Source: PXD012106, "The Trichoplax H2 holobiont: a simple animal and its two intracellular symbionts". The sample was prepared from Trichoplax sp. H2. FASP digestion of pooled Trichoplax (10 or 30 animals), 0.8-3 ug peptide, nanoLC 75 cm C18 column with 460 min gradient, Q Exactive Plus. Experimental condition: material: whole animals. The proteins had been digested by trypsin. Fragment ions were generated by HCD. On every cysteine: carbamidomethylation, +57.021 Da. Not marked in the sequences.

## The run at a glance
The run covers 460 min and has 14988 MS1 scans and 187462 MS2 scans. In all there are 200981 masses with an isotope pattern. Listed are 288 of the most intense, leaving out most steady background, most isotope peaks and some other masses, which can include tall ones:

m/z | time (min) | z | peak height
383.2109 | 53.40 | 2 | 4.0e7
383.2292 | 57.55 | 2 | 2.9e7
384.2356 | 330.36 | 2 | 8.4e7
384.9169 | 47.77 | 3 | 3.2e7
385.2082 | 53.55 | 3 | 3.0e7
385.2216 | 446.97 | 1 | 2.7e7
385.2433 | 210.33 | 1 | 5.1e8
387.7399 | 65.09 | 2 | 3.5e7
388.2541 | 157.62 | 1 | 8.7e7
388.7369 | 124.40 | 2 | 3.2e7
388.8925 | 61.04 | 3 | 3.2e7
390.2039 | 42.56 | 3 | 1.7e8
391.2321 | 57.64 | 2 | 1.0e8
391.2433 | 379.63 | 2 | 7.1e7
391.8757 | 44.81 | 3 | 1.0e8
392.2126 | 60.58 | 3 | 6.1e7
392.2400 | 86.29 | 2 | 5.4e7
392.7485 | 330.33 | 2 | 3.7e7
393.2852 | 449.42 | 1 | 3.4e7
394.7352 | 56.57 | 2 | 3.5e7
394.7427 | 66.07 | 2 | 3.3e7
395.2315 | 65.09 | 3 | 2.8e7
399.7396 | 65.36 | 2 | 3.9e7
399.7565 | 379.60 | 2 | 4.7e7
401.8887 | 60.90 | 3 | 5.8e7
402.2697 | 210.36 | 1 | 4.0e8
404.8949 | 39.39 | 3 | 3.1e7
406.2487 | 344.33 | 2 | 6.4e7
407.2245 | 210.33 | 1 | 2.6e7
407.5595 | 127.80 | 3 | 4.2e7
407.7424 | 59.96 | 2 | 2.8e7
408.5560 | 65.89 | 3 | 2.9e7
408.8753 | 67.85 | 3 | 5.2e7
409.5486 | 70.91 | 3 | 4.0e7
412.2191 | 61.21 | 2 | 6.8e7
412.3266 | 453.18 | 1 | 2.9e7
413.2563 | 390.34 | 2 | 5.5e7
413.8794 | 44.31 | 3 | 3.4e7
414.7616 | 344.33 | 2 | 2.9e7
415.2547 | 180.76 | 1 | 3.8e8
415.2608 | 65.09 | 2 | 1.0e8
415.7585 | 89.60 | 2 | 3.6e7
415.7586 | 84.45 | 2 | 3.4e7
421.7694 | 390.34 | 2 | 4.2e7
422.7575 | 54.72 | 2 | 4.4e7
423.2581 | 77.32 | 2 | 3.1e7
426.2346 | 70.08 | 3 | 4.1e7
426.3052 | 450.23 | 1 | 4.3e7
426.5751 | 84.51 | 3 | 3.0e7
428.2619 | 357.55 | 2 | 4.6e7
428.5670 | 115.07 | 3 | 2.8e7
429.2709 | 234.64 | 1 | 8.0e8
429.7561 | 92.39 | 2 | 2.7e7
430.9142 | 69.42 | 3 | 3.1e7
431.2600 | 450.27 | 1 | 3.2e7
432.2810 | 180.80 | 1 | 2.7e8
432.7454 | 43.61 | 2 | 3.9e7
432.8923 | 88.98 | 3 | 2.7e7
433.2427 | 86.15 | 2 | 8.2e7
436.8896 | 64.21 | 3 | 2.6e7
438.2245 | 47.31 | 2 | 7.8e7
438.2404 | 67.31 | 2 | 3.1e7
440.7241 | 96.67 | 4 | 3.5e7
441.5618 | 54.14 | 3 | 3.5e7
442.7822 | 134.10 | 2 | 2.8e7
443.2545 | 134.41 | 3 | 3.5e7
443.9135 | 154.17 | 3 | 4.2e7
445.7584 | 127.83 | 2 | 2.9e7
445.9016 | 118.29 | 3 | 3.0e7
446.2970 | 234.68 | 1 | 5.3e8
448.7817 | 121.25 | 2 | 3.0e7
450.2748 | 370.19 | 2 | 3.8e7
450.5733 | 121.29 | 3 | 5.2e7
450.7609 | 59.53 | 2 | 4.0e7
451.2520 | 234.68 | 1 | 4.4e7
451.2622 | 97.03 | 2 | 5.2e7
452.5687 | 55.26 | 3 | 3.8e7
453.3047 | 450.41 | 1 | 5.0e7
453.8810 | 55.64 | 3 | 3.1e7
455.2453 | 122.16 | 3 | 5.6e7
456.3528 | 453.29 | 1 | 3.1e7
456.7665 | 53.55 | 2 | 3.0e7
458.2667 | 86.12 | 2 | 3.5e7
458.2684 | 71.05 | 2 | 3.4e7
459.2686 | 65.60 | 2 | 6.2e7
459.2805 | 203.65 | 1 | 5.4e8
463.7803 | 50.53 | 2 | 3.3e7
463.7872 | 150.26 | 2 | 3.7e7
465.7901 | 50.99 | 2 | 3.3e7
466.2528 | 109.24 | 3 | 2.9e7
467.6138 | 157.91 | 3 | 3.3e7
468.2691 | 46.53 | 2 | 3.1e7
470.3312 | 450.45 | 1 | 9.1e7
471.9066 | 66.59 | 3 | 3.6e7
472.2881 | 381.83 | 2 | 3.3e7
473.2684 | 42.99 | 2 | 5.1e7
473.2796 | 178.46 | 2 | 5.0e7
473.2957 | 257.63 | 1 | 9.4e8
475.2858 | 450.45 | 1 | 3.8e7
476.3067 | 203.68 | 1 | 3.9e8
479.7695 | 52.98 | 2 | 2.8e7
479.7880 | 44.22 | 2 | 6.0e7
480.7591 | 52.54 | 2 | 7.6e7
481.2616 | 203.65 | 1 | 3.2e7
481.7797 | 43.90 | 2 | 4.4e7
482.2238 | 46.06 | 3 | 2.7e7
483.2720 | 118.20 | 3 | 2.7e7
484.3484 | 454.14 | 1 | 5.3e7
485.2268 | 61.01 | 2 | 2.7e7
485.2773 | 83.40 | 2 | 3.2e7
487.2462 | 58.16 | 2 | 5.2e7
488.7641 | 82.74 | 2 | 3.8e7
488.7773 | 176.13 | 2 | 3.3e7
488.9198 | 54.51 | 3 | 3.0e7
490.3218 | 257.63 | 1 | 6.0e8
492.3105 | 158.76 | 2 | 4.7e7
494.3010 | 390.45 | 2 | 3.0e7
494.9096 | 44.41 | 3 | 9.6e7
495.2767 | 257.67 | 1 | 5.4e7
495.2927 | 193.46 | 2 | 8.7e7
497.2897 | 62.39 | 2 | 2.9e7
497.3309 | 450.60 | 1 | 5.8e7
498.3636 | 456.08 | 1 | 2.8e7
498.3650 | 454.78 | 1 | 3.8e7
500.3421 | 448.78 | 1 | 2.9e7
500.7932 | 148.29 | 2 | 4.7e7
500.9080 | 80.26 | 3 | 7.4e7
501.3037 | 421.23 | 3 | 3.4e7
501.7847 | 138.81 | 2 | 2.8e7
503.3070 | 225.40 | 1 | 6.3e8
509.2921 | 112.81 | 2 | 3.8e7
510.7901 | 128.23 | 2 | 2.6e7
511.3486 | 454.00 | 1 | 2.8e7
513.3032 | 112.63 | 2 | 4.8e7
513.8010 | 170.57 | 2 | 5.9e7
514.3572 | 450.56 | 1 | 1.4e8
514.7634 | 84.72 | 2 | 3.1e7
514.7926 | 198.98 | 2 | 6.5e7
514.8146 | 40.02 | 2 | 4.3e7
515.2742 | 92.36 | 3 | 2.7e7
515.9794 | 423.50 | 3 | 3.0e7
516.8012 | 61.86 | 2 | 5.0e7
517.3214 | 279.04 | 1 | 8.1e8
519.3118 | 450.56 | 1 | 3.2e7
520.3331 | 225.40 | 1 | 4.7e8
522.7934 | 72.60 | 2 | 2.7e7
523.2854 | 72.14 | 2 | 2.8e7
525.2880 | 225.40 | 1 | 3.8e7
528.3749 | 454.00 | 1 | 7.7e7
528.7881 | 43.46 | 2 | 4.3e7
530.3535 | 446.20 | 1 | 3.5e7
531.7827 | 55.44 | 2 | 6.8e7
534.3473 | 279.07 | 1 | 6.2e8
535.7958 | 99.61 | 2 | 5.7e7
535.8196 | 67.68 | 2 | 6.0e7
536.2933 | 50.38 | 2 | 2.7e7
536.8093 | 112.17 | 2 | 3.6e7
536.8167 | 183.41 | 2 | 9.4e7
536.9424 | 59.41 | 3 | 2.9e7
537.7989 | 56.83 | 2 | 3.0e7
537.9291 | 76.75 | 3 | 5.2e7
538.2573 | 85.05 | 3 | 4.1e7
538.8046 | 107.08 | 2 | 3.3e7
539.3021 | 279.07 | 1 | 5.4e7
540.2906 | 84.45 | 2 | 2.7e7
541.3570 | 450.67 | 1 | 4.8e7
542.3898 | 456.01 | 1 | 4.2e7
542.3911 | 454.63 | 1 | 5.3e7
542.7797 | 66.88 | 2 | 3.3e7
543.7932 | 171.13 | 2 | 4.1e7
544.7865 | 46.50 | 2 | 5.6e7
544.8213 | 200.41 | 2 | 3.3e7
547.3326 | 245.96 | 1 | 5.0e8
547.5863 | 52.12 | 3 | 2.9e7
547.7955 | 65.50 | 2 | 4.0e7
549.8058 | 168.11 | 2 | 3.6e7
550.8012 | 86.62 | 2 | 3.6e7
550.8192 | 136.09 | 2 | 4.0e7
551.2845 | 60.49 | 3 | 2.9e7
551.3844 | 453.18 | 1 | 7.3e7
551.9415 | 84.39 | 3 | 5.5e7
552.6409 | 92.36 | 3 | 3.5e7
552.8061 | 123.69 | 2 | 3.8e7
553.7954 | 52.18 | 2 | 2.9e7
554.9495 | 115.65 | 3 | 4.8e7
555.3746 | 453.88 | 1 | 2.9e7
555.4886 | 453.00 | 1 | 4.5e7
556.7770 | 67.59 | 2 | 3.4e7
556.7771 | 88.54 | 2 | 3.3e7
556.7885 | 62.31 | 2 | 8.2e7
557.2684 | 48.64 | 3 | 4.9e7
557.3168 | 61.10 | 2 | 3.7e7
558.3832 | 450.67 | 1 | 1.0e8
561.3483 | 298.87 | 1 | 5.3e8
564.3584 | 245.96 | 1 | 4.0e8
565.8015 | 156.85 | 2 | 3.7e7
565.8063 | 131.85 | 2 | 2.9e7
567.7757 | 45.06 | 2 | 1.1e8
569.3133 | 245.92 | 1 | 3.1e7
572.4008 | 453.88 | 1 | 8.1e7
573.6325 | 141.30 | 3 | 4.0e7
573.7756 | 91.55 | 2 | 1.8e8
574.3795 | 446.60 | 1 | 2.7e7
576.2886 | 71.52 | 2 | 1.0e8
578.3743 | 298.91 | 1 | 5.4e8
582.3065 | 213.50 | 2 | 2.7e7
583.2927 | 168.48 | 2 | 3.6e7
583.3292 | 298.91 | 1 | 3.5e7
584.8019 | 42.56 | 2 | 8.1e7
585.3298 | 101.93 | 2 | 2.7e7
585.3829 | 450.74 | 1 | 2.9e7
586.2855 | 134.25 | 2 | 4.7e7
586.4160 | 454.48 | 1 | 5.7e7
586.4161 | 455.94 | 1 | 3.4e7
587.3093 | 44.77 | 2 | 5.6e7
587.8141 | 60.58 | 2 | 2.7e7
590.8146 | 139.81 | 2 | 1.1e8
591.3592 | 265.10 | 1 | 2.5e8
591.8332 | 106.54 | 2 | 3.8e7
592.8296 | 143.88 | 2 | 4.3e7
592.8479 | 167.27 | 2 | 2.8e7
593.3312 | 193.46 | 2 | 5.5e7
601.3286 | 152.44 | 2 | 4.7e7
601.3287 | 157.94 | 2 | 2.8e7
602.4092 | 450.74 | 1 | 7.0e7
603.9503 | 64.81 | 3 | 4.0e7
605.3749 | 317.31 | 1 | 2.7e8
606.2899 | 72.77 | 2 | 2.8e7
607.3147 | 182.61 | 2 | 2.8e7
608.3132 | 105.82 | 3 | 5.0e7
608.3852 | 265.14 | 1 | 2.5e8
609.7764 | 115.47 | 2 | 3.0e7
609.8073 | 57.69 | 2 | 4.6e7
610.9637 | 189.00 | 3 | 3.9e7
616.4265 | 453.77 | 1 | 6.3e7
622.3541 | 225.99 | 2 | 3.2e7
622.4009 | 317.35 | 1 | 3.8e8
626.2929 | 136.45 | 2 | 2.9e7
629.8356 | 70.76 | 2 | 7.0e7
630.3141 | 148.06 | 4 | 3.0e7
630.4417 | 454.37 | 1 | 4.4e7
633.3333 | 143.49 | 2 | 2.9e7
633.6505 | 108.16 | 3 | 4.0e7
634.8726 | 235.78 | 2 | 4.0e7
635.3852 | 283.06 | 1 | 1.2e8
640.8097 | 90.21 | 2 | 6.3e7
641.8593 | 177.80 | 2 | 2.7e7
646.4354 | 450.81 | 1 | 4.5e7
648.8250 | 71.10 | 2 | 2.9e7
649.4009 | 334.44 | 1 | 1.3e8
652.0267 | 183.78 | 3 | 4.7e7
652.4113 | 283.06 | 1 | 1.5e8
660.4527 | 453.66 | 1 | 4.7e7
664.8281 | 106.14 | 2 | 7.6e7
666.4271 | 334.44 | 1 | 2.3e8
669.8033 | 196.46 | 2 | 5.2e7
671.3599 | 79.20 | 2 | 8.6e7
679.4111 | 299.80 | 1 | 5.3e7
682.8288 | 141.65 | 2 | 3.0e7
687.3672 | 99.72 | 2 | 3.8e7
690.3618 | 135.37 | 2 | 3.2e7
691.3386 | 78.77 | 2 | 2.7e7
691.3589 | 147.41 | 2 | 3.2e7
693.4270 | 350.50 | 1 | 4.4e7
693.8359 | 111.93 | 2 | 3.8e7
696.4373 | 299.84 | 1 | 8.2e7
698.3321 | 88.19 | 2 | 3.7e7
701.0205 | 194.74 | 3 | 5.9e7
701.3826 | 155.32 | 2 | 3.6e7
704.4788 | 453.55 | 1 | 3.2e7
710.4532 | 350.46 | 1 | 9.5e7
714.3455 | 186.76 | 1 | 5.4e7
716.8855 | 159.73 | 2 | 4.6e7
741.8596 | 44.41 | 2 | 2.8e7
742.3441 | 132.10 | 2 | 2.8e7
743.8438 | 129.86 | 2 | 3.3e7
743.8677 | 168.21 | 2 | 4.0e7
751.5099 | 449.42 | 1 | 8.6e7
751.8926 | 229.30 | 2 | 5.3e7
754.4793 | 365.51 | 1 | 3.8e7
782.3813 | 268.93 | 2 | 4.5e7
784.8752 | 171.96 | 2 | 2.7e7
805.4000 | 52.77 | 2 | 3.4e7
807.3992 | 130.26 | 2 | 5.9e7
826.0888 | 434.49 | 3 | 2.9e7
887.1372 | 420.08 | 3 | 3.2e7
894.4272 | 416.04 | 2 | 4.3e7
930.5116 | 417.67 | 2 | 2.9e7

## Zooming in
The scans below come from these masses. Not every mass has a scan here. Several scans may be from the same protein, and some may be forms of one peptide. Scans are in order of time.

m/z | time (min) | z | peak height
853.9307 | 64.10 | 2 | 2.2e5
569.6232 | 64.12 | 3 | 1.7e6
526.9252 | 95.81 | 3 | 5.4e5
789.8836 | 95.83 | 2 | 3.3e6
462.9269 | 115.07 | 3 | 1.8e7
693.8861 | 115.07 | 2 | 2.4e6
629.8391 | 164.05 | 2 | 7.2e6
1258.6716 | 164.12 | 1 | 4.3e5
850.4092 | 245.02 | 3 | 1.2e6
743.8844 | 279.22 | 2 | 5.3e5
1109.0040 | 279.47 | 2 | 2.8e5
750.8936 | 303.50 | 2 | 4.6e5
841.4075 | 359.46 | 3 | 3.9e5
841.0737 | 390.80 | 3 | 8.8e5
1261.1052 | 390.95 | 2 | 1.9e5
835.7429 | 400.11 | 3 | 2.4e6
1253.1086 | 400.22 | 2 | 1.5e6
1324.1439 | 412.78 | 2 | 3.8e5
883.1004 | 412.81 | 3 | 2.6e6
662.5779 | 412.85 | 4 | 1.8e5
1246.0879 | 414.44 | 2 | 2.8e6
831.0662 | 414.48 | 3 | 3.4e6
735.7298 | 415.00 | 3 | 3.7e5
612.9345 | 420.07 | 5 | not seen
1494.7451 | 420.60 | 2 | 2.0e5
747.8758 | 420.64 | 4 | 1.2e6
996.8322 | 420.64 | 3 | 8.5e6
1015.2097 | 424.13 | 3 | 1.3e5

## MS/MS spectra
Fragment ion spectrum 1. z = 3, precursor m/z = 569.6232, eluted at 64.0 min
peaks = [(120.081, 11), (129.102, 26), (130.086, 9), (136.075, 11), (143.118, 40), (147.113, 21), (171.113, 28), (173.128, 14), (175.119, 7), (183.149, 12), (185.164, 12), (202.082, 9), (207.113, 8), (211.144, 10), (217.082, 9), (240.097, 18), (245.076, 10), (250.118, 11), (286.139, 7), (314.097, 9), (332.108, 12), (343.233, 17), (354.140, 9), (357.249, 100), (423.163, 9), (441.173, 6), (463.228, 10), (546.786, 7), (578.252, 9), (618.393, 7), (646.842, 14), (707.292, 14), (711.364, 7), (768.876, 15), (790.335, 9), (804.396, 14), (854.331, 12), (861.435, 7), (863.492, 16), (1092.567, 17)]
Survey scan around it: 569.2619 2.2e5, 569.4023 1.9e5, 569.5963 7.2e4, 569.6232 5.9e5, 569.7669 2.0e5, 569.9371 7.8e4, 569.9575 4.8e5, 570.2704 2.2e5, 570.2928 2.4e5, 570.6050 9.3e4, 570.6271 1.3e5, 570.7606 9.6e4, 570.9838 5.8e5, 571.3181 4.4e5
Candidate peptides:
1. VADESINDGSTTTIRK [confident, 99%]
Annotated peaks: 147.113 [y1], 618.393 [y5], 863.492 [y8], 1092.567 [y10], 546.786 [y10(2+)], 646.842 [y12(2+)], 711.364 [y13(2+)], 768.876 [y14(2+)], 804.396 [y15(2+)], 171.113 [b2], 286.139 [b3], 129.102 [y1-H2O], 130.086 [y1-NH3], 143.118 [a2], 314.097 [internal-DES-H2O], 332.108 [internal-DES]

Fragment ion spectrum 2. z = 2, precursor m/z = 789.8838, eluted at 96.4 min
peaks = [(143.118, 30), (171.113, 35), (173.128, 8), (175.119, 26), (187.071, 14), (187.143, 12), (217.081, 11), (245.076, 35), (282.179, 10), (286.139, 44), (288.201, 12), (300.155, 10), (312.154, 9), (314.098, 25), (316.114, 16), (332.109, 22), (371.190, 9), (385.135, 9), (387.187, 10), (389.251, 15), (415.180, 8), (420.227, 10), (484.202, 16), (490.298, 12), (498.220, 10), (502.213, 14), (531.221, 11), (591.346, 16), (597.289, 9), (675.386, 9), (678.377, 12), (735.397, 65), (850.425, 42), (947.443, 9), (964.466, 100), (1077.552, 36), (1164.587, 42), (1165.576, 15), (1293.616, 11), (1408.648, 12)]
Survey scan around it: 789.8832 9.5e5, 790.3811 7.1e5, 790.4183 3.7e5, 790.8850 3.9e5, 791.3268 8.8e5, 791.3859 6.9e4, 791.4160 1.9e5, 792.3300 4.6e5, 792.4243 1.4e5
Against scan 1, this peptide measures about 128.09 Da lighter. Recurring here: scan 1's b2 and b3. Shifted by that mass: scan 1's y5 to 490.298 (y4 here), y8 to 735.397 (y7 here), y10 to 964.466 (y9 here).
Candidate peptides:
1. VADESINDGSTTTIR [confident, 99%]
Annotated peaks: 175.119 [y1], 288.201 [y2], 389.251 [y3], 490.298 [y4], 591.346 [y5], 678.377 [y6], 735.397 [y7], 850.425 [y8], 964.466 [y9], 1077.552 [y10], 1164.587 [y11], 1293.616 [y12], 1408.648 [y13], 171.113 [b2], 286.139 [b3], 415.180 [b4], 502.213 [b5], 947.443 [y9-NH3], 484.202 [b5-H2O], 597.289 [b6-H2O], 143.118 [a2], 387.187 [a4], 187.071 [internal-AD], 217.081 [internal-ES], 245.076 [internal-DE], 314.098 [internal-DES-H2O], 316.114 [internal-ADE], 332.109 [internal-DES]

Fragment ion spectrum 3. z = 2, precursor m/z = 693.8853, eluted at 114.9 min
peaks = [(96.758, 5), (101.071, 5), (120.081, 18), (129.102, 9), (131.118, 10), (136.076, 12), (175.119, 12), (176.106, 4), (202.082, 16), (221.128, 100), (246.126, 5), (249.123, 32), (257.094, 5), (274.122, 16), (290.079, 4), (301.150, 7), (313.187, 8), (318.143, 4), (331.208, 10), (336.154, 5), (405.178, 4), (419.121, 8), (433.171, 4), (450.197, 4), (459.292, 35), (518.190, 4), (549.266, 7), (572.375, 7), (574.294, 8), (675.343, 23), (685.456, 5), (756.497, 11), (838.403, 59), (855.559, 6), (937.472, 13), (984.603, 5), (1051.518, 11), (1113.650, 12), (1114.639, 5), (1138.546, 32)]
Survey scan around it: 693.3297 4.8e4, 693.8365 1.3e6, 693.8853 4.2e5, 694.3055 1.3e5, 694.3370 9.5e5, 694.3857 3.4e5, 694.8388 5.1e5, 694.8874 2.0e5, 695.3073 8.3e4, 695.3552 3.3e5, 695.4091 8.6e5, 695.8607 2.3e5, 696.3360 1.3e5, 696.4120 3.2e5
Candidate peptides:
1. ICEEVAIIPSKK [confident, 99%]
Annotated peaks: 459.292 [y4], 572.375 [y5], 685.456 [y6], 756.497 [y7], 855.559 [y8], 984.603 [y9], 1113.650 [y10], 274.122 [b2], 129.102 [y1-H2O], 246.126 [a2]
Likely also present: TFSNVYTNEGVR, charge 2, m/z 693.84; its peaks: 175.119 [y1], 249.123 [b2], 331.208 [y3], 336.154 [b3], 450.197 [b4], 549.266 [b5], 574.294 [y5], 675.343 [y6], 838.403 [y7], 937.472 [y8], 1051.518 [y9], 1138.546 [y10]

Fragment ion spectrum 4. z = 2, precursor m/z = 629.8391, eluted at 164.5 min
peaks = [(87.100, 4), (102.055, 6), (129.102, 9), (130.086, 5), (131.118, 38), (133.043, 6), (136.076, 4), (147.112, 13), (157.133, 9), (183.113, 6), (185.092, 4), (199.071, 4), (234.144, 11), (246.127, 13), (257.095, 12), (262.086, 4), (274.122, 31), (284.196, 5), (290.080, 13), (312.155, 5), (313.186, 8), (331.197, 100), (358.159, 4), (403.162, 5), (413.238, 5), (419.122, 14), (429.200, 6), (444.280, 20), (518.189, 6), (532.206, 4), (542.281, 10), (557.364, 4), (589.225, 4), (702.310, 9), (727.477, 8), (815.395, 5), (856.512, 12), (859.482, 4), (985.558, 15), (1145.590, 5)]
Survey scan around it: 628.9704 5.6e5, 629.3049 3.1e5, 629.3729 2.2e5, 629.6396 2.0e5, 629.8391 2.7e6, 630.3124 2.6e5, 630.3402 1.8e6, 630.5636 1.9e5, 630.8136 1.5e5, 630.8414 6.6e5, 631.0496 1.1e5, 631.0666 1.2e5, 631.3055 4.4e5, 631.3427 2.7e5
Against scan 3, the neutral mass is about 128.09 Da lighter. Shared peaks include that scan's b2. Shifted by that mass: scan 3's y4 to 331.197 (y3 here), y5 to 444.280 (y4 here), y6 to 557.364 (y5 here), y8 to 727.477 (y7 here), y9 to 856.512 (y8 here).
Candidate peptides:
1. ICEEVAIIPSK [confident, 99%]
Annotated peaks: 147.112 [y1], 234.144 [y2], 331.197 [y3], 444.280 [y4], 557.364 [y5], 727.477 [y7], 856.512 [y8], 985.558 [y9], 1145.590 [y10], 274.122 [b2], 403.162 [b3], 532.206 [b4], 702.310 [b6], 815.395 [b7], 129.102 [y1-H2O], 130.086 [y1-NH3], 313.186 [y3-H2O], 246.127 [a2], 185.092 [internal-PS], 262.086 [internal-CE-CO], 284.196 [internal-VAI], 290.080 [internal-CE], 358.159 [internal-EEV], 413.238 [internal-EVAI], 419.122 [internal-CEE], 429.200 [internal-EEVA], 518.189 [internal-CEEV], 102.055 [Imm-E], 133.043 [Imm-C(cam)]

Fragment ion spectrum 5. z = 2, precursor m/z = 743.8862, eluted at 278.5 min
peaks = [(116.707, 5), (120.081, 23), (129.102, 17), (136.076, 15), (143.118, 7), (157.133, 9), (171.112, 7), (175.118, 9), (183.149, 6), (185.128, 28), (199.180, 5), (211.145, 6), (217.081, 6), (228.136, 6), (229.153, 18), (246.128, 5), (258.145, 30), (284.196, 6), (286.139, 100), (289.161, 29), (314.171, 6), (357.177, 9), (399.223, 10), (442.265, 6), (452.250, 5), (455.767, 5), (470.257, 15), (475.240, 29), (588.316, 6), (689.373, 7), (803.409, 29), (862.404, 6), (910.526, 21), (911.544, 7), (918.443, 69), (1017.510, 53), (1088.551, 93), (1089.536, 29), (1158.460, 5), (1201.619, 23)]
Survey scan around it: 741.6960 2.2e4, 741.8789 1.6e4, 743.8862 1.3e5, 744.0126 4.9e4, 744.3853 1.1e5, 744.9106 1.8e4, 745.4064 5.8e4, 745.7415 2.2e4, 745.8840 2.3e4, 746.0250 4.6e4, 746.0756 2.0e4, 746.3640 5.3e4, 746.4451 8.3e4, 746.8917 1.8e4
Candidate peptides:
1. DGIIAVDNTIWGGR [confident, 99%]
Annotated peaks: 175.118 [y1], 289.161 [y3], 475.240 [y4], 588.316 [y5], 689.373 [y6], 803.409 [y7], 918.443 [y8], 1017.510 [y9], 1088.551 [y10], 1201.619 [y11], 286.139 [b3], 399.223 [b4], 470.257 [b5], 452.250 [b5-H2O], 258.145 [a3], 442.265 [a5], 143.118 [internal-GI-CO], 157.133 [internal-IA-CO], 171.112 [internal-GI], 185.128 [internal-IA], 284.196 [internal-GII]

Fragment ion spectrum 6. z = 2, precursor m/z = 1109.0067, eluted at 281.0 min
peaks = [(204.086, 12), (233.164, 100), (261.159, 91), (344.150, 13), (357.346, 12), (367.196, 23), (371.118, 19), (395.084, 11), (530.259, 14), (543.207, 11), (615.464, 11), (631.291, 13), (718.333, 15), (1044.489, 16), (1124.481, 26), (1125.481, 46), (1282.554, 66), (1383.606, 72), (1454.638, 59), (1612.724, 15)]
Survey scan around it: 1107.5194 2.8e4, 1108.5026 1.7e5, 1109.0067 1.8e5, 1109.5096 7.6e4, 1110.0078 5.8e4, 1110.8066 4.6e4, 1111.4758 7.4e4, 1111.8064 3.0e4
Candidate peptides: unknown

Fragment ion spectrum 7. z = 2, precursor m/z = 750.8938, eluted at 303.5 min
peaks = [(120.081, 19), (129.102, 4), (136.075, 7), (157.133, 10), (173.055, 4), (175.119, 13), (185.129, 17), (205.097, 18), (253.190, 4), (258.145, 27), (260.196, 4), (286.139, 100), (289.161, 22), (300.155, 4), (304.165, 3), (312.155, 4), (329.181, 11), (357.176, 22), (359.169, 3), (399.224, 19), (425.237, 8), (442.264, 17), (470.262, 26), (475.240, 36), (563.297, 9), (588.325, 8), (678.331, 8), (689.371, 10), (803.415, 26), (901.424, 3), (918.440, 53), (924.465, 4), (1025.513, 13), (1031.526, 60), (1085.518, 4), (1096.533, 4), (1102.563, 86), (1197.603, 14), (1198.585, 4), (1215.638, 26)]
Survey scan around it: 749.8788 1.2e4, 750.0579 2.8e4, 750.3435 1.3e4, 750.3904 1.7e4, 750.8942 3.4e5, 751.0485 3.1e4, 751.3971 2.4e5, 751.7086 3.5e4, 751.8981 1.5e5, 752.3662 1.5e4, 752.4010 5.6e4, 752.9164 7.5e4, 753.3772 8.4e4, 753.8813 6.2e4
Candidate peptides:
1. DGIIAIDNTIWGGR [confident, 99%]
Annotated peaks: 175.119 [y1], 289.161 [y3], 475.240 [y4], 588.325 [y5], 689.371 [y6], 803.415 [y7], 918.440 [y8], 1031.526 [y9], 1102.563 [y10], 1215.638 [y11], 173.055 [b2], 286.139 [b3], 399.224 [b4], 470.262 [b5], 258.145 [a3], 442.264 [a5], 157.133 [internal-IA-CO], 185.129 [internal-IA], 300.155 [internal-AID], 329.181 [internal-NTI]

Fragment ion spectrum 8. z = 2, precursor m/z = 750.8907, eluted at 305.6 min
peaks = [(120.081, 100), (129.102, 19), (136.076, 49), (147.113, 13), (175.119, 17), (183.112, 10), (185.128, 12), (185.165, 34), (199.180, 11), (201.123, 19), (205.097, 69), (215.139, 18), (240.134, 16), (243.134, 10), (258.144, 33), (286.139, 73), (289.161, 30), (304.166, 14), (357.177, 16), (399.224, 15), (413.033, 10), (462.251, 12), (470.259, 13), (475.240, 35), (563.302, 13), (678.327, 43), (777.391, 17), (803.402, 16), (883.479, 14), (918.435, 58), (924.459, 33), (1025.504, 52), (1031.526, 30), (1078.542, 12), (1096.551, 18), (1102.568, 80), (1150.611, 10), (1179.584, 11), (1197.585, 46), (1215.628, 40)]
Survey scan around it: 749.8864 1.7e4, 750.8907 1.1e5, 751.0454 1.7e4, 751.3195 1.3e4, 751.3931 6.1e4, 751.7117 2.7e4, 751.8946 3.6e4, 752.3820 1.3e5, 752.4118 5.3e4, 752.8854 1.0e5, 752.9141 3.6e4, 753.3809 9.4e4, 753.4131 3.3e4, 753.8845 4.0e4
Same precursor as scan 7, but 2 min later. Recurring here: scan 7's y1, y3, y4, y7, y8, y9, y10 and y11.
Candidate peptides:
1. DGIIAIDNTIWGGR [confident, 99%]
Annotated peaks: 175.119 [y1], 289.161 [y3], 475.240 [y4], 803.402 [y7], 918.435 [y8], 1031.526 [y9], 1102.568 [y10], 1215.628 [y11], 286.139 [b3], 399.224 [b4], 470.259 [b5], 258.144 [a3]

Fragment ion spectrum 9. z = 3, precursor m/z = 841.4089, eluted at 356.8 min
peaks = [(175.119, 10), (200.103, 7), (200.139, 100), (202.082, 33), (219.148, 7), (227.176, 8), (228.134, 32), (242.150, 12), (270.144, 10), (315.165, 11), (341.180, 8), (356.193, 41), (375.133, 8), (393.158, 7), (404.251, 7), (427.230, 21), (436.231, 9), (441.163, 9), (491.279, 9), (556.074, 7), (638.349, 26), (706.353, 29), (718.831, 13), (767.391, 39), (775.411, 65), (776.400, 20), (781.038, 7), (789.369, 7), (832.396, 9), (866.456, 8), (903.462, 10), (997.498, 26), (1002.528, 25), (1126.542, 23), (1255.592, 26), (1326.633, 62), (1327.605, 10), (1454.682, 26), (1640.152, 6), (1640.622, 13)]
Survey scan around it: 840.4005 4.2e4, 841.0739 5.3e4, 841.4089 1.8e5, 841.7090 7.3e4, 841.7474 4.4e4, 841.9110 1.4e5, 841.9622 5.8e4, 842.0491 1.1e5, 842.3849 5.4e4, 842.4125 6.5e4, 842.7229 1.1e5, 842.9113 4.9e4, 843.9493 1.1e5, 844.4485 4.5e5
Candidate peptides:
1. EMNVM[Oxidation]DDITNLQVVQPIENFR with an M+1 precursor [fairly confident, 85%]
2. something else [doubtful, 15%]
Annotated peaks: 175.119 [y1], 436.231 [y3], 775.411 [y6], 903.462 [y7], 1002.528 [y8], 375.133 [b3]

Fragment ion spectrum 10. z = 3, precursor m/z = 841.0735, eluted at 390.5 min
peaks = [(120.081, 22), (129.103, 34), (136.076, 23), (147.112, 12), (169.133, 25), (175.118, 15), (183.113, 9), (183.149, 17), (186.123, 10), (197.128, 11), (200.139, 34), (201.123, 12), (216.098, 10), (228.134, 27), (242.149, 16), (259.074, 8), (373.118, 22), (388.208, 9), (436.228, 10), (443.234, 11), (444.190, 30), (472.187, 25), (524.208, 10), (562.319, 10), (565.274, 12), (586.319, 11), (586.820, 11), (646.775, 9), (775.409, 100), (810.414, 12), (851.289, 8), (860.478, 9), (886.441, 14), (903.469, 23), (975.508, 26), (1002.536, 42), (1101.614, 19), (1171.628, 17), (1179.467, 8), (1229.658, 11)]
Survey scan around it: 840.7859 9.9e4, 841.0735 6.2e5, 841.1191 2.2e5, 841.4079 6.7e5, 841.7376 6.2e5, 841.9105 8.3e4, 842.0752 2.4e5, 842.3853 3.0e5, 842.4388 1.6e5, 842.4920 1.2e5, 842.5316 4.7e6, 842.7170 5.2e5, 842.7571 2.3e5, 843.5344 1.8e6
Candidate peptides:
1. EM[Oxidation]NVMDDITNLQVVQPIENFR [confident, 99%]
Annotated peaks: 175.118 [y1], 436.228 [y3], 565.274 [y4], 775.409 [y6], 388.208 [y6(2+)], 903.469 [y7], 1002.536 [y8], 1101.614 [y9], 1229.658 [y10], 851.289 [b7], 1179.467 [b10], 886.441 [y7-NH3], 443.234 [y7-H2O(2+)], 259.074 [b2-H2O], 373.118 [b3-H2O], 472.187 [b4-H2O], 200.139 [internal-NL-CO], 216.098 [internal-TN], 228.134 [internal-NL], 242.149 [internal-LQ], 120.081 [Imm-F]

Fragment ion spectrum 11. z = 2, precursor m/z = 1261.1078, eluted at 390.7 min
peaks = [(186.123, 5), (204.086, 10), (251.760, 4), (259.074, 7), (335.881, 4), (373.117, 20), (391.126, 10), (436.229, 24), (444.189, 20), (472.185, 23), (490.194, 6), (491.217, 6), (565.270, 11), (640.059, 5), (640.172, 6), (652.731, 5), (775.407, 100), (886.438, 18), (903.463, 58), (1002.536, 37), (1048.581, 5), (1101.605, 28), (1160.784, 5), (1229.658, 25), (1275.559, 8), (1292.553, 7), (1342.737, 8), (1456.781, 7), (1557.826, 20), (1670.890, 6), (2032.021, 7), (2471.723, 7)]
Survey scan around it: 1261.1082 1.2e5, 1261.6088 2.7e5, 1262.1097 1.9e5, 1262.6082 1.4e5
The same neutral mass as scan 10, in a different charge state and at about the same time. Recurring here: that scan's y3, y4, y6, y7, y8, y9 and y10.
Candidate peptides:
1. EM[Oxidation]NVMDDITNLQVVQPIENFR [confident, 99%]
Annotated peaks: 436.229 [y3], 565.270 [y4], 775.407 [y6], 903.463 [y7], 1002.536 [y8], 1101.605 [y9], 1229.658 [y10], 1342.737 [y11], 1456.781 [y12], 1557.826 [y13], 1670.890 [y14], 2032.021 [y17], 391.126 [b3], 490.194 [b4], 1292.553 [b11], 886.438 [y7-NH3], 259.074 [b2-H2O], 373.117 [b3-H2O], 472.185 [b4-H2O]

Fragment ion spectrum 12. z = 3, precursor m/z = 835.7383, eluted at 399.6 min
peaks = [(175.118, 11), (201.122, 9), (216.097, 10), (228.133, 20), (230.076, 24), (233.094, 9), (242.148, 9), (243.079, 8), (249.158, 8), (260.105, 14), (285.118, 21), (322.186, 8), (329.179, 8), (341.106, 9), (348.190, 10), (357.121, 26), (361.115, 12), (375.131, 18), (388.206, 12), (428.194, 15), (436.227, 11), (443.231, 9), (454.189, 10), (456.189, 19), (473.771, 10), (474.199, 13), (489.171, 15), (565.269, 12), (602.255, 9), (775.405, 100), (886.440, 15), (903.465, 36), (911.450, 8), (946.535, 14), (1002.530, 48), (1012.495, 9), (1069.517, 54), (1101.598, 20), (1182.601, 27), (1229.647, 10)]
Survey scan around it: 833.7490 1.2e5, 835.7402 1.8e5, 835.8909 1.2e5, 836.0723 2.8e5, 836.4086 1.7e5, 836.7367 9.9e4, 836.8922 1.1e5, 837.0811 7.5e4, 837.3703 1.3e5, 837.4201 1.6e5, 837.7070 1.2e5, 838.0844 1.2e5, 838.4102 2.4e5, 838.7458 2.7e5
Against scan 10, the neutral mass is about 16.01 Da lighter. Shared peaks include that scan's y3, y4, y6, y6(2+), y7, y8, y9 and y10.
Candidate peptides:
1. EMNVMDDITNLQVVQPIENFR [confident, 99%]
Annotated peaks: 175.118 [y1], 322.186 [y2], 436.227 [y3], 565.269 [y4], 775.405 [y6], 388.206 [y6(2+)], 903.465 [y7], 1002.530 [y8], 1101.598 [y9], 1229.647 [y10], 375.131 [b3], 474.199 [b4], 886.440 [y7-NH3], 443.231 [y7-H2O(2+)], 243.079 [b2-H2O], 357.121 [b3-H2O], 456.189 [b4-H2O], 233.094 [a2], 216.097 [internal-TN], 228.133 [internal-NL], 242.148 [internal-LQ], 329.179 [internal-ITN]

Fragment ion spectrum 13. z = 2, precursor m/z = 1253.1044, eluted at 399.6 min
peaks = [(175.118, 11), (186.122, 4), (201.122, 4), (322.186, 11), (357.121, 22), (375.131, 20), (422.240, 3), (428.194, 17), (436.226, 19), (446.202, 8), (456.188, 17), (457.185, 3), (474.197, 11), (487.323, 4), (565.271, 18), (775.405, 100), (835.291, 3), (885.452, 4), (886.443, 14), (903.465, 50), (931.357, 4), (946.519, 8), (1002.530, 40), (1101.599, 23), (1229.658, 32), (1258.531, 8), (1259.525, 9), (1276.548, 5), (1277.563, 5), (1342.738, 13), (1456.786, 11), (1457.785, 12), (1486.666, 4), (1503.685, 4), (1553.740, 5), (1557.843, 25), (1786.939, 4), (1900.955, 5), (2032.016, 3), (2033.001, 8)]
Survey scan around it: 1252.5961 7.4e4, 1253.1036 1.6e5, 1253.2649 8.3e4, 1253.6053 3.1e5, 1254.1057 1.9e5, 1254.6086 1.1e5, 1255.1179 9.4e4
Same neutral mass as scan 12, at another charge and at about the same time. Shared peaks include scan 12's y2, y3, y4, y6, y7, y8, y9 and y10.
Candidate peptides:
1. EMNVMDDITNLQVVQPIENFR [confident, 99%]
Annotated peaks: 175.118 [y1], 322.186 [y2], 436.226 [y3], 565.271 [y4], 775.405 [y6], 903.465 [y7], 1002.530 [y8], 1101.599 [y9], 1229.658 [y10], 1342.738 [y11], 1456.786 [y12], 1557.843 [y13], 1900.955 [y16], 2032.016 [y17], 375.131 [b3], 474.197 [b4], 835.291 [b7], 1276.548 [b11], 1503.685 [b13], 885.452 [y7-H2O], 886.443 [y7-NH3], 357.121 [b3-H2O], 456.188 [b4-H2O], 931.357 [b8-NH3], 1258.531 [b11-H2O], 1259.525 [b11-NH3], 446.202 [a4], 1277.563 [b11 iso1], 1457.785 [y12 iso1]

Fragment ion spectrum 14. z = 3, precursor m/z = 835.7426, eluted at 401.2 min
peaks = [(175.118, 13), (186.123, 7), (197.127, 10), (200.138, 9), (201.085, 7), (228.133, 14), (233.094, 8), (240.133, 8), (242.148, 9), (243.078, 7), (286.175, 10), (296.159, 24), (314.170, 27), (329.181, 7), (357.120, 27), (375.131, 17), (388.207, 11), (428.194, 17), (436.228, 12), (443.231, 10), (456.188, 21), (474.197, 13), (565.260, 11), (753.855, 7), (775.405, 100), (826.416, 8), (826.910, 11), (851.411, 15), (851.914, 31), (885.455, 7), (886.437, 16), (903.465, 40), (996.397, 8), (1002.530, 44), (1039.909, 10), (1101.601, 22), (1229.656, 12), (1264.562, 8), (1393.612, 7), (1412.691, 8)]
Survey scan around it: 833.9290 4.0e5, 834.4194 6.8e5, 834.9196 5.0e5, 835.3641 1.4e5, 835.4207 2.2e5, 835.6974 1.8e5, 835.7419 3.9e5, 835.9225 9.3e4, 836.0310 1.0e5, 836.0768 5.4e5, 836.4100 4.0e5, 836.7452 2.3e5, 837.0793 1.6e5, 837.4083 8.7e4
Same neutral mass as scan 13, at another charge, but 2 min later. Shared peaks include scan 13's b4, y1, y3, y6, y7, y8, y9 and y10.
Candidate peptides:
1. EMNVMDDITNLQVVQPIENFR [fairly confident, 90%]
Annotated peaks: 175.118 [y1], 436.228 [y3], 775.405 [y6], 388.207 [y6(2+)], 903.465 [y7], 1002.530 [y8], 1101.601 [y9], 1229.656 [y10], 375.131 [b3], 474.197 [b4], 885.455 [y7-H2O], 886.437 [y7-NH3], 443.231 [y7-H2O(2+)], 243.078 [b2-H2O], 357.120 [b3-H2O], 456.188 [b4-H2O], 233.094 [a2], 200.138 [internal-NL-CO], 228.133 [internal-NL], 242.148 [internal-LQ], 329.181 [internal-ITN]

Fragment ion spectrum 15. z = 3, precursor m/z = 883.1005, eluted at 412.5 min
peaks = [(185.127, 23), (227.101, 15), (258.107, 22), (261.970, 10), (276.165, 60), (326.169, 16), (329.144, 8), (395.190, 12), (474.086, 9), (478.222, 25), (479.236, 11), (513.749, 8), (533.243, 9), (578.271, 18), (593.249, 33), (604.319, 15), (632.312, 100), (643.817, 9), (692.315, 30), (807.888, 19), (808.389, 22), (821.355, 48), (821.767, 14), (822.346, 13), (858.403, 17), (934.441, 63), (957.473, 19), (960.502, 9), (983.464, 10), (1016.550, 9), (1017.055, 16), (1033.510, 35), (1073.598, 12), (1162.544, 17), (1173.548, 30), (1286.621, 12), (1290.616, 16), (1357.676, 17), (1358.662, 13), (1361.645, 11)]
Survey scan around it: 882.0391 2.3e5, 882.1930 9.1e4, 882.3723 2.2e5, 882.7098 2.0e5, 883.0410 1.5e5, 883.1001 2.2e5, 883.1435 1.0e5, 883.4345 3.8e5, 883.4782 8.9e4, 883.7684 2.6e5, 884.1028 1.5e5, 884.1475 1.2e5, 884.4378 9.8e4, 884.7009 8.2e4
Candidate peptides:
1. RDNFVPEVSELAQEVIEVDSDTR [confident, 99%]
Annotated peaks: 276.165 [y2], 478.222 [y4], 593.249 [y5], 692.315 [y6], 821.355 [y7], 934.441 [y8], 1033.510 [y9], 1162.544 [y10], 1290.616 [y11], 1361.645 [y12], 533.243 [b4], 632.312 [b5], 858.403 [b7], 957.473 [b8], 479.236 [b8(2+)], 1173.548 [b10], 1286.621 [b11], 643.817 [b11(2+)], 1357.676 [b12], 807.888 [b14(2+)], 513.749 [b9-H2O(2+)], 578.271 [b10-H2O(2+)], 604.319 [a5], 185.127 [internal-LA], 227.101 [internal-PE], 258.107 [internal-QE], 326.169 [internal-VPE], 329.144 [internal-AQE], 808.389 [b14(2+) iso1]

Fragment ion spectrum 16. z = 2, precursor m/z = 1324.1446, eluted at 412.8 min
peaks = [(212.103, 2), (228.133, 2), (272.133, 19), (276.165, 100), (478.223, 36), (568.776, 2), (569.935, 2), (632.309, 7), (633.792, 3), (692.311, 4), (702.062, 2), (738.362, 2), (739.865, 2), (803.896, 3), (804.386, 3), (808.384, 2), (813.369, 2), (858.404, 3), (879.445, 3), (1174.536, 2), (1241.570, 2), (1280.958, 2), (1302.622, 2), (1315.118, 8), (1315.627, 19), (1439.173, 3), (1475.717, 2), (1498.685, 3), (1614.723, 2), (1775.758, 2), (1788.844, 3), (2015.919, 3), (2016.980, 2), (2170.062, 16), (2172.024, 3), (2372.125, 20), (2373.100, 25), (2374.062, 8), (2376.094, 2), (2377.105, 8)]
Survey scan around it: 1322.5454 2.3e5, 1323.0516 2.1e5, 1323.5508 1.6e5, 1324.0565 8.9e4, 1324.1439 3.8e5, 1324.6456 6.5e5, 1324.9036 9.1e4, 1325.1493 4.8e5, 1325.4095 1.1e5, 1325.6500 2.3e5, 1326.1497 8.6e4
The same neutral mass as scan 15, at another charge and at about the same time. Shared peaks include that scan's b5, b7, y2, y4 and y6.
Candidate peptides:
1. RDNFVPEVSELAQEVIEVDSDTR [fairly confident, 90%]
Annotated peaks: 276.165 [y2], 478.223 [y4], 692.311 [y6], 272.133 [b2], 632.309 [b5], 858.404 [b7], 2170.062 [b19], 2372.125 [b21], 1315.118 [precursor-H2O(2+)], 1315.627 [precursor-NH3(2+)]

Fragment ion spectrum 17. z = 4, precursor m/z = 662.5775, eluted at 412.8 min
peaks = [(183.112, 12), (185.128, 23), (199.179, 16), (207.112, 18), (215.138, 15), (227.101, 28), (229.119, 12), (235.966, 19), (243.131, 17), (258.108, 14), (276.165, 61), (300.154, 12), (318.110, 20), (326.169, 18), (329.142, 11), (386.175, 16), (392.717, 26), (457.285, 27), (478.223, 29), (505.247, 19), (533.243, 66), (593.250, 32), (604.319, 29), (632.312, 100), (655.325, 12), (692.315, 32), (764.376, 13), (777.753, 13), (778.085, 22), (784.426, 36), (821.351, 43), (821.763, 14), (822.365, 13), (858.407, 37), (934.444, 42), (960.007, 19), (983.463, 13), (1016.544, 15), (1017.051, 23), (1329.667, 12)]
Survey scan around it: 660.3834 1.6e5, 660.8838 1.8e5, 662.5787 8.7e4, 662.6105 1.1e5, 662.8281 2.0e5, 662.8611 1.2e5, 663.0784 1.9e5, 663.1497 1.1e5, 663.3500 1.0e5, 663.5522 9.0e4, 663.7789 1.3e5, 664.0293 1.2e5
Same neutral mass as scan 15, in a different charge state and at about the same time. The peaks in common include that scan's b5, b7, y2, y4, y5, y6, y7 and y8.
Candidate peptides:
1. RDNFVPEVSELAQEVIEVDSDTR [fairly confident, 90%]
Annotated peaks: 276.165 [y2], 478.223 [y4], 593.250 [y5], 692.315 [y6], 821.351 [y7], 934.444 [y8], 386.175 [b3], 533.243 [b4], 632.312 [b5], 858.407 [b7], 505.247 [a4], 604.319 [a5], 185.128 [internal-LA], 215.138 [internal-EL-CO], 227.101 [internal-PE], 229.119 [internal-EV], 243.131 [internal-EL], 258.108 [internal-QE], 326.169 [internal-VPE], 329.142 [internal-AQE], 655.325 [internal-PEVSEL]

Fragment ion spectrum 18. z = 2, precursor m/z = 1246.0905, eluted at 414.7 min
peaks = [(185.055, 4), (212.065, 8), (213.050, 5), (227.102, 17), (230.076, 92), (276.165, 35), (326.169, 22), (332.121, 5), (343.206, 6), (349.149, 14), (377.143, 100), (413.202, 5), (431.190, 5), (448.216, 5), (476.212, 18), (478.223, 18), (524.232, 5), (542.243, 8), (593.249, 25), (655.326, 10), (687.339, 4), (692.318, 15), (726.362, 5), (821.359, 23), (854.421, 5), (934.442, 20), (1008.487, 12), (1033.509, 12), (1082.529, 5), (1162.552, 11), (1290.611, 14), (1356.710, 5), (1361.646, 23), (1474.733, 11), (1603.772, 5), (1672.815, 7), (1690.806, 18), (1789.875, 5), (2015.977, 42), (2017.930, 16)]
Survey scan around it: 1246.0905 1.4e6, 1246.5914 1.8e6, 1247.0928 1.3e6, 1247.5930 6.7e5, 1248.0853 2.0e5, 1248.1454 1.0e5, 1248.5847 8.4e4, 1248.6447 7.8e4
Compared with scan 16, this peptide measures about 156.11 Da lighter. Shared peaks include scan 16's y2, y4 and y6. Shifted by that mass: that scan's b5 to 476.212 (b4 here).
Candidate peptides:
1. DNFVPEVSELAQEVIEVDSDTR [confident, 99%]
Annotated peaks: 276.165 [y2], 478.223 [y4], 593.249 [y5], 692.318 [y6], 821.359 [y7], 934.442 [y8], 1033.509 [y9], 1162.552 [y10], 1290.611 [y11], 1361.646 [y12], 1474.733 [y13], 1603.772 [y14], 1690.806 [y15], 1789.875 [y16], 2015.977 [y18], 1008.487 [y18(2+)], 230.076 [b2], 377.143 [b3], 476.212 [b4], 212.065 [b2-H2O], 213.050 [b2-NH3], 349.149 [a3], 448.216 [a4], 227.102 [internal-PE], 326.169 [internal-VPE], 413.202 [internal-PEVS], 542.243 [internal-PEVSE], 655.326 [internal-PEVSEL]

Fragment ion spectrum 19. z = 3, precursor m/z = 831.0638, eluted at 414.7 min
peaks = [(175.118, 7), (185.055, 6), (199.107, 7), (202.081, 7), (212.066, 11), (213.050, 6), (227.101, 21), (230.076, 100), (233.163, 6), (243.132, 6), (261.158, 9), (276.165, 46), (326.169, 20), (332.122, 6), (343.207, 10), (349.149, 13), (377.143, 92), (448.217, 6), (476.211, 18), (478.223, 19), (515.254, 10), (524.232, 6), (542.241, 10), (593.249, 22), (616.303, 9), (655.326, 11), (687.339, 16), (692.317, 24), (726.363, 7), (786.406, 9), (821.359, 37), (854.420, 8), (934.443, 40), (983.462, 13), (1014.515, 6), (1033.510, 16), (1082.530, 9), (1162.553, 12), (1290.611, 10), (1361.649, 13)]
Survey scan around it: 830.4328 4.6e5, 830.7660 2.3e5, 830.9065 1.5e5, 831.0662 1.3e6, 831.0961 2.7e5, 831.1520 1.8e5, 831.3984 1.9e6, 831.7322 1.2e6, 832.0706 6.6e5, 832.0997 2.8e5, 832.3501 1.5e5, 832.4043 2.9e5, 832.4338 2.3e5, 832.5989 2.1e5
Same neutral mass as scan 18, in a different charge state and at about the same time. Recurring here: scan 18's y5, y6, y7, y8, y9, y10, y11 and y12.
Candidate peptides:
1. DNFVPEVSELAQEVIEVDSDTR [confident, 99%]
Annotated peaks: 175.118 [y1], 276.165 [y2], 478.223 [y4], 593.249 [y5], 692.317 [y6], 821.359 [y7], 934.443 [y8], 1033.510 [y9], 1162.553 [y10], 1290.611 [y11], 1361.649 [y12], 230.076 [b2], 377.143 [b3], 476.211 [b4], 212.066 [b2-H2O], 213.050 [b2-NH3], 202.081 [a2], 349.149 [a3], 448.217 [a4], 199.107 [internal-PE-CO], 227.101 [internal-PE], 243.132 [internal-EL], 326.169 [internal-VPE], 542.241 [internal-PEVSE], 655.326 [internal-PEVSEL]

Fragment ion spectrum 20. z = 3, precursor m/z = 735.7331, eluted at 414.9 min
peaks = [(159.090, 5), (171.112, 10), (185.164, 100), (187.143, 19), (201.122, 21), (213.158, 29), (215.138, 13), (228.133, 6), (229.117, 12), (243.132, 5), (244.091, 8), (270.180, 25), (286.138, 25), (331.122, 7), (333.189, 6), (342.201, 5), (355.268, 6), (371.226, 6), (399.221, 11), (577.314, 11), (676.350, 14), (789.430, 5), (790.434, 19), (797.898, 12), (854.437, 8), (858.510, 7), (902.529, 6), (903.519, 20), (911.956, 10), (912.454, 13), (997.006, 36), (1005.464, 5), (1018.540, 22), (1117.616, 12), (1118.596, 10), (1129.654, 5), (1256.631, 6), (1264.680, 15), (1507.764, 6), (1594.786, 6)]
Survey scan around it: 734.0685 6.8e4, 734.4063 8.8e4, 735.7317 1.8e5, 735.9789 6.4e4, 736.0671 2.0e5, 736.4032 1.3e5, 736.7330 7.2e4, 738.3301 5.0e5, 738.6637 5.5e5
Candidate peptides:
1. VIGLDISNEFVDIGRPFWK [fairly confident, 90%]
Annotated peaks: 333.189 [y2], 577.314 [y4], 790.434 [y6], 903.519 [y7], 1018.540 [y8], 1117.616 [y9], 1264.680 [y10], 1507.764 [y12], 1594.786 [y13], 797.898 [y13(2+)], 854.437 [y14(2+)], 911.956 [y15(2+)], 997.006 [y17(2+)], 213.158 [b2], 270.180 [b3], 185.164 [a2], 171.112 [internal-IG], 201.122 [internal-IS], 229.117 [internal-LD], 244.091 [internal-NE], 286.138 [internal-GLD], 331.122 [internal-SNE], 342.201 [internal-LDI], 399.221 [internal-IGLD], 159.090 [Imm-W], 912.454 [y15(2+) iso1]

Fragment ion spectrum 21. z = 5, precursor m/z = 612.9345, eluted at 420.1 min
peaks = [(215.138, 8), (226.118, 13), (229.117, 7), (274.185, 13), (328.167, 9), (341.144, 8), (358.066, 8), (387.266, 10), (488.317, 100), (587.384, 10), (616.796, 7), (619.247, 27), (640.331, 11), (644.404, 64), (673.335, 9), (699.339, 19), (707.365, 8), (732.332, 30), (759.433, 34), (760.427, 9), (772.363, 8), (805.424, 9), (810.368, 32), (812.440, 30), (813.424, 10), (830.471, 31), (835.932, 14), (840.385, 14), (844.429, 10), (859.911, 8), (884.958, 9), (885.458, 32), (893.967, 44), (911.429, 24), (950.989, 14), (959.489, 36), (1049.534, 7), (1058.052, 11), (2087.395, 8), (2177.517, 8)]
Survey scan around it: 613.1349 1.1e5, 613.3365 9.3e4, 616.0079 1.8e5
Candidate peptides:
1. QLNSIIKDDERVEFVMLTVADGVTLVR [fairly confident, 90%]
Annotated peaks: 274.185 [y2], 387.266 [y3], 488.317 [y4], 587.384 [y5], 644.404 [y6], 759.433 [y7], 830.471 [y8], 844.429 [b14(2+)], 893.967 [b15(2+)], 959.489 [b16(2+)], 884.958 [b15-H2O(2+)], 885.458 [b15-NH3(2+)], 215.138 [internal-LT], 229.117 [internal-VE]

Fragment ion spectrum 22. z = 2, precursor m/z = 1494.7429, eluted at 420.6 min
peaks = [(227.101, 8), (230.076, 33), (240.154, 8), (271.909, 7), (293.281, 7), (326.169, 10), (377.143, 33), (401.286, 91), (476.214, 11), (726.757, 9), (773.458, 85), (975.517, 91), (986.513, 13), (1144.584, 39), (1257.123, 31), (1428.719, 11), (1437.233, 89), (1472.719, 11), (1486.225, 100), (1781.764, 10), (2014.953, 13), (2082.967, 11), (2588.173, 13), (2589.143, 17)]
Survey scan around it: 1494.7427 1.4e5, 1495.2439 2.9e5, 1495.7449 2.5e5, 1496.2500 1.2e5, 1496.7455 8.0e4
Compared with scan 19, this peptide measures about 497.30 Da heavier. Shared peaks include that scan's b2, b3 and b4. Shifted by that mass: scan 19's y2 to 773.458 (y6 here), y4 to 975.517 (y8 here).
Candidate peptides:
1. DNFVPEVSELAQEVIEVDSDTRDLLR [fairly confident, 90%]
Annotated peaks: 401.286 [y3], 773.458 [y6], 975.517 [y8], 986.513 [y17(2+)], 1257.123 [y22(2+)], 1437.233 [y25(2+)], 230.076 [b2], 377.143 [b3], 476.214 [b4], 2588.173 [b23], 1428.719 [y25-NH3(2+)], 2082.967 [b19-H2O], 1486.225 [precursor-NH3(2+)], 227.101 [internal-PE], 326.169 [internal-VPE]

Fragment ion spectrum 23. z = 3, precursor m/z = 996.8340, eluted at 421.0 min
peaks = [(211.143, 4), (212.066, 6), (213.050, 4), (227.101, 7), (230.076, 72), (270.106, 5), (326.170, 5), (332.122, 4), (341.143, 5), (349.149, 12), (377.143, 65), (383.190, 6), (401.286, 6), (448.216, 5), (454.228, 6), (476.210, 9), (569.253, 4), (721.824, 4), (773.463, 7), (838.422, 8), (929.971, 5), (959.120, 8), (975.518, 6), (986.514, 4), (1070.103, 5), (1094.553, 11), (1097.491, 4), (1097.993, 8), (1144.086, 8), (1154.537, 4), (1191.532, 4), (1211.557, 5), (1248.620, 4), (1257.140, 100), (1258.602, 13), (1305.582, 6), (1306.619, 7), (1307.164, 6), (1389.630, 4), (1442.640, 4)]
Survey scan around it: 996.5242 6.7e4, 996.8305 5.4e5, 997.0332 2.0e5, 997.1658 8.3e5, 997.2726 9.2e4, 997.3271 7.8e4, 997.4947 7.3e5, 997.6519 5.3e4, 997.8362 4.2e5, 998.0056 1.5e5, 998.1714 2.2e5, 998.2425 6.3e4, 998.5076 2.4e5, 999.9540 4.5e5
The same neutral mass as scan 22, at another charge and at about the same time. Recurring here: that scan's b2, b3, b4, y3, y6, y8, y17(2+) and y22(2+).
Candidate peptides:
1. DNFVPEVSELAQEVIEVDSDTRDLLR [fairly confident, 90%]
Annotated peaks: 401.286 [y3], 773.463 [y6], 975.518 [y8], 929.971 [y16(2+)], 986.514 [y17(2+)], 1094.553 [y19(2+)], 1144.086 [y20(2+)], 1257.140 [y22(2+)], 230.076 [b2], 377.143 [b3], 476.210 [b4], 1248.620 [y22-NH3(2+)], 212.066 [b2-H2O], 213.050 [b2-NH3], 349.149 [a3], 448.216 [a4], 227.101 [internal-PE], 326.170 [internal-VPE]

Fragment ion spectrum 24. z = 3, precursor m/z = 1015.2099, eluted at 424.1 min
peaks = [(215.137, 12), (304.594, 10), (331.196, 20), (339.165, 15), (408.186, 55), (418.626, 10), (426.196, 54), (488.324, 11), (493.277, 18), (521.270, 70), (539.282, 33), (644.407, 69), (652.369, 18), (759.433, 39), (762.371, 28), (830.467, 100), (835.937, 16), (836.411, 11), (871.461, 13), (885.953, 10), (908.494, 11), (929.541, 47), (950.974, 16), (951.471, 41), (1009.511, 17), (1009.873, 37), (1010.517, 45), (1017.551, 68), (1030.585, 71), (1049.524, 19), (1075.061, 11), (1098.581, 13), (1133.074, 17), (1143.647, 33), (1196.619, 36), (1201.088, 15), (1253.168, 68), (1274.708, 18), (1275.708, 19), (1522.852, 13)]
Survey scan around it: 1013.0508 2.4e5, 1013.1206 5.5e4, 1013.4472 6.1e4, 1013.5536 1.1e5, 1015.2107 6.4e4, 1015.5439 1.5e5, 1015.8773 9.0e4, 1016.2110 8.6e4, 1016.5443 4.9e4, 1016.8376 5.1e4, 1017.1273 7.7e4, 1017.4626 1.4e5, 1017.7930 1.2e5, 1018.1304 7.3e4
Against scan 21, the neutral mass is about 17.03 Da lighter. The peaks in common include that scan's y4, y6, y7 and y8. Moved by the same mass, divided by the ion's charge: that scan's b16(2+) to 950.974.
Candidate peptides:
1. [Gln->pyro-Glu]-QLNSIIKDDERVEFVMLTVADGVTLVR [confident, 99%]
Annotated peaks: 488.324 [y4], 644.407 [y6], 759.433 [y7], 830.467 [y8], 929.541 [y9], 1030.585 [y10], 1274.708 [y12], 1017.551 [y18(2+)], 1075.061 [y19(2+)], 1196.619 [y21(2+)], 1253.168 [y22(2+)], 339.165 [b3], 426.196 [b4], 539.282 [b5], 652.369 [b6], 1010.517 [b9], 950.974 [b16(2+)], 408.186 [b4-H2O], 521.270 [b5-H2O], 1049.524 [b18-NH3(2+)], 1098.581 [b19-H2O(2+)], 215.137 [internal-LT], 1275.708 [y12 iso1]

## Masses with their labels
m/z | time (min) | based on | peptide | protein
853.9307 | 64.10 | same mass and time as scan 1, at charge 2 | VADESINDGSTTTIRK | Caffeoyl-CoA O-methyltransferase (B3SD93)
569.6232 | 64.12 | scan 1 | VADESINDGSTTTIRK | Caffeoyl-CoA O-methyltransferase (B3SD93)
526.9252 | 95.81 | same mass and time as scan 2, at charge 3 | VADESINDGSTTTIR | Caffeoyl-CoA O-methyltransferase (B3SD93)
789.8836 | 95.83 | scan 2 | VADESINDGSTTTIR | Caffeoyl-CoA O-methyltransferase (B3SD93)
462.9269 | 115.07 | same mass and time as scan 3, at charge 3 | ICEEVAIIPSKK | Small ribosomal subunit protein eS17 (B3RRT8)
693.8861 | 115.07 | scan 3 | ICEEVAIIPSKK | Small ribosomal subunit protein eS17 (B3RRT8)
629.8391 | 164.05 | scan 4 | ICEEVAIIPSK | Small ribosomal subunit protein eS17 (B3RRT8)
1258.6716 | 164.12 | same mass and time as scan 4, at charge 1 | ICEEVAIIPSK | Small ribosomal subunit protein eS17 (B3RRT8)
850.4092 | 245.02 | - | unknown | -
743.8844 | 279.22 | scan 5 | DGIIAVDNTIWGGR | a variant or close relative of Caffeoyl-CoA O-methyltransferase (B3SD93)
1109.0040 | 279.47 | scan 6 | unknown | -
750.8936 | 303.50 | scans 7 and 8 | DGIIAIDNTIWGGR | Caffeoyl-CoA O-methyltransferase (B3SD93)
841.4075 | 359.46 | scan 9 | EMNVM[Oxidation]DDITNLQVVQPIENFR with an M+1 precursor | Small ribosomal subunit protein eS17 (B3RRT8)
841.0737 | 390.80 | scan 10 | EM[Oxidation]NVMDDITNLQVVQPIENFR | Small ribosomal subunit protein eS17 (B3RRT8)
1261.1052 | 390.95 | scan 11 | EM[Oxidation]NVMDDITNLQVVQPIENFR | Small ribosomal subunit protein eS17 (B3RRT8)
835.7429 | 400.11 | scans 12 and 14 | EMNVMDDITNLQVVQPIENFR | Small ribosomal subunit protein eS17 (B3RRT8)
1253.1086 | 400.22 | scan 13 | EMNVMDDITNLQVVQPIENFR | Small ribosomal subunit protein eS17 (B3RRT8)
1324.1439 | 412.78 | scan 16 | RDNFVPEVSELAQEVIEVDSDTR | Small ribosomal subunit protein eS17 (B3RRT8)
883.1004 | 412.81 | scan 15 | RDNFVPEVSELAQEVIEVDSDTR | Small ribosomal subunit protein eS17 (B3RRT8)
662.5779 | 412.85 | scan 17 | RDNFVPEVSELAQEVIEVDSDTR | Small ribosomal subunit protein eS17 (B3RRT8)
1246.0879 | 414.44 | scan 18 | DNFVPEVSELAQEVIEVDSDTR | Small ribosomal subunit protein eS17 (B3RRT8)
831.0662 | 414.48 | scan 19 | DNFVPEVSELAQEVIEVDSDTR | Small ribosomal subunit protein eS17 (B3RRT8)
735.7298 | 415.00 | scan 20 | VIGLDISNEFVDIGRPFWK | Caffeoyl-CoA O-methyltransferase (B3SD93)
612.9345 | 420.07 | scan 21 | QLNSIIKDDERVEFVMLTVADGVTLVR | a variant or close relative of Caffeoyl-CoA O-methyltransferase (B3SD93)
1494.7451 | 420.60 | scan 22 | DNFVPEVSELAQEVIEVDSDTRDLLR | Small ribosomal subunit protein eS17 (B3RRT8)
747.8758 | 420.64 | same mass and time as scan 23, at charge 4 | DNFVPEVSELAQEVIEVDSDTRDLLR | Small ribosomal subunit protein eS17 (B3RRT8)
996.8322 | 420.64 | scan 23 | DNFVPEVSELAQEVIEVDSDTRDLLR | Small ribosomal subunit protein eS17 (B3RRT8)
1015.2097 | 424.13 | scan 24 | [Gln->pyro-Glu]-QLNSIIKDDERVEFVMLTVADGVTLVR | a variant or close relative of Caffeoyl-CoA O-methyltransferase (B3SD93)

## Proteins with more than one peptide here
- Scans 1, 2, 5, 7, 8, 20, 21 and 24: 6 peptides of Caffeoyl-CoA O-methyltransferase (TRIADDRAFT_33765, B3SD93, Trichoplax adhaerens) or of its close relatives.
- Scans 3, 4, 9, 10, 11, 12, 13, 14, 15, 16, 17, 18, 19, 22 and 23: 6 peptides of Small ribosomal subunit protein eS17 (TRIADDRAFT_37356, B3RRT8, Trichoplax adhaerens). These scans cover residues 34-45 and 81-128 of its 135 residues.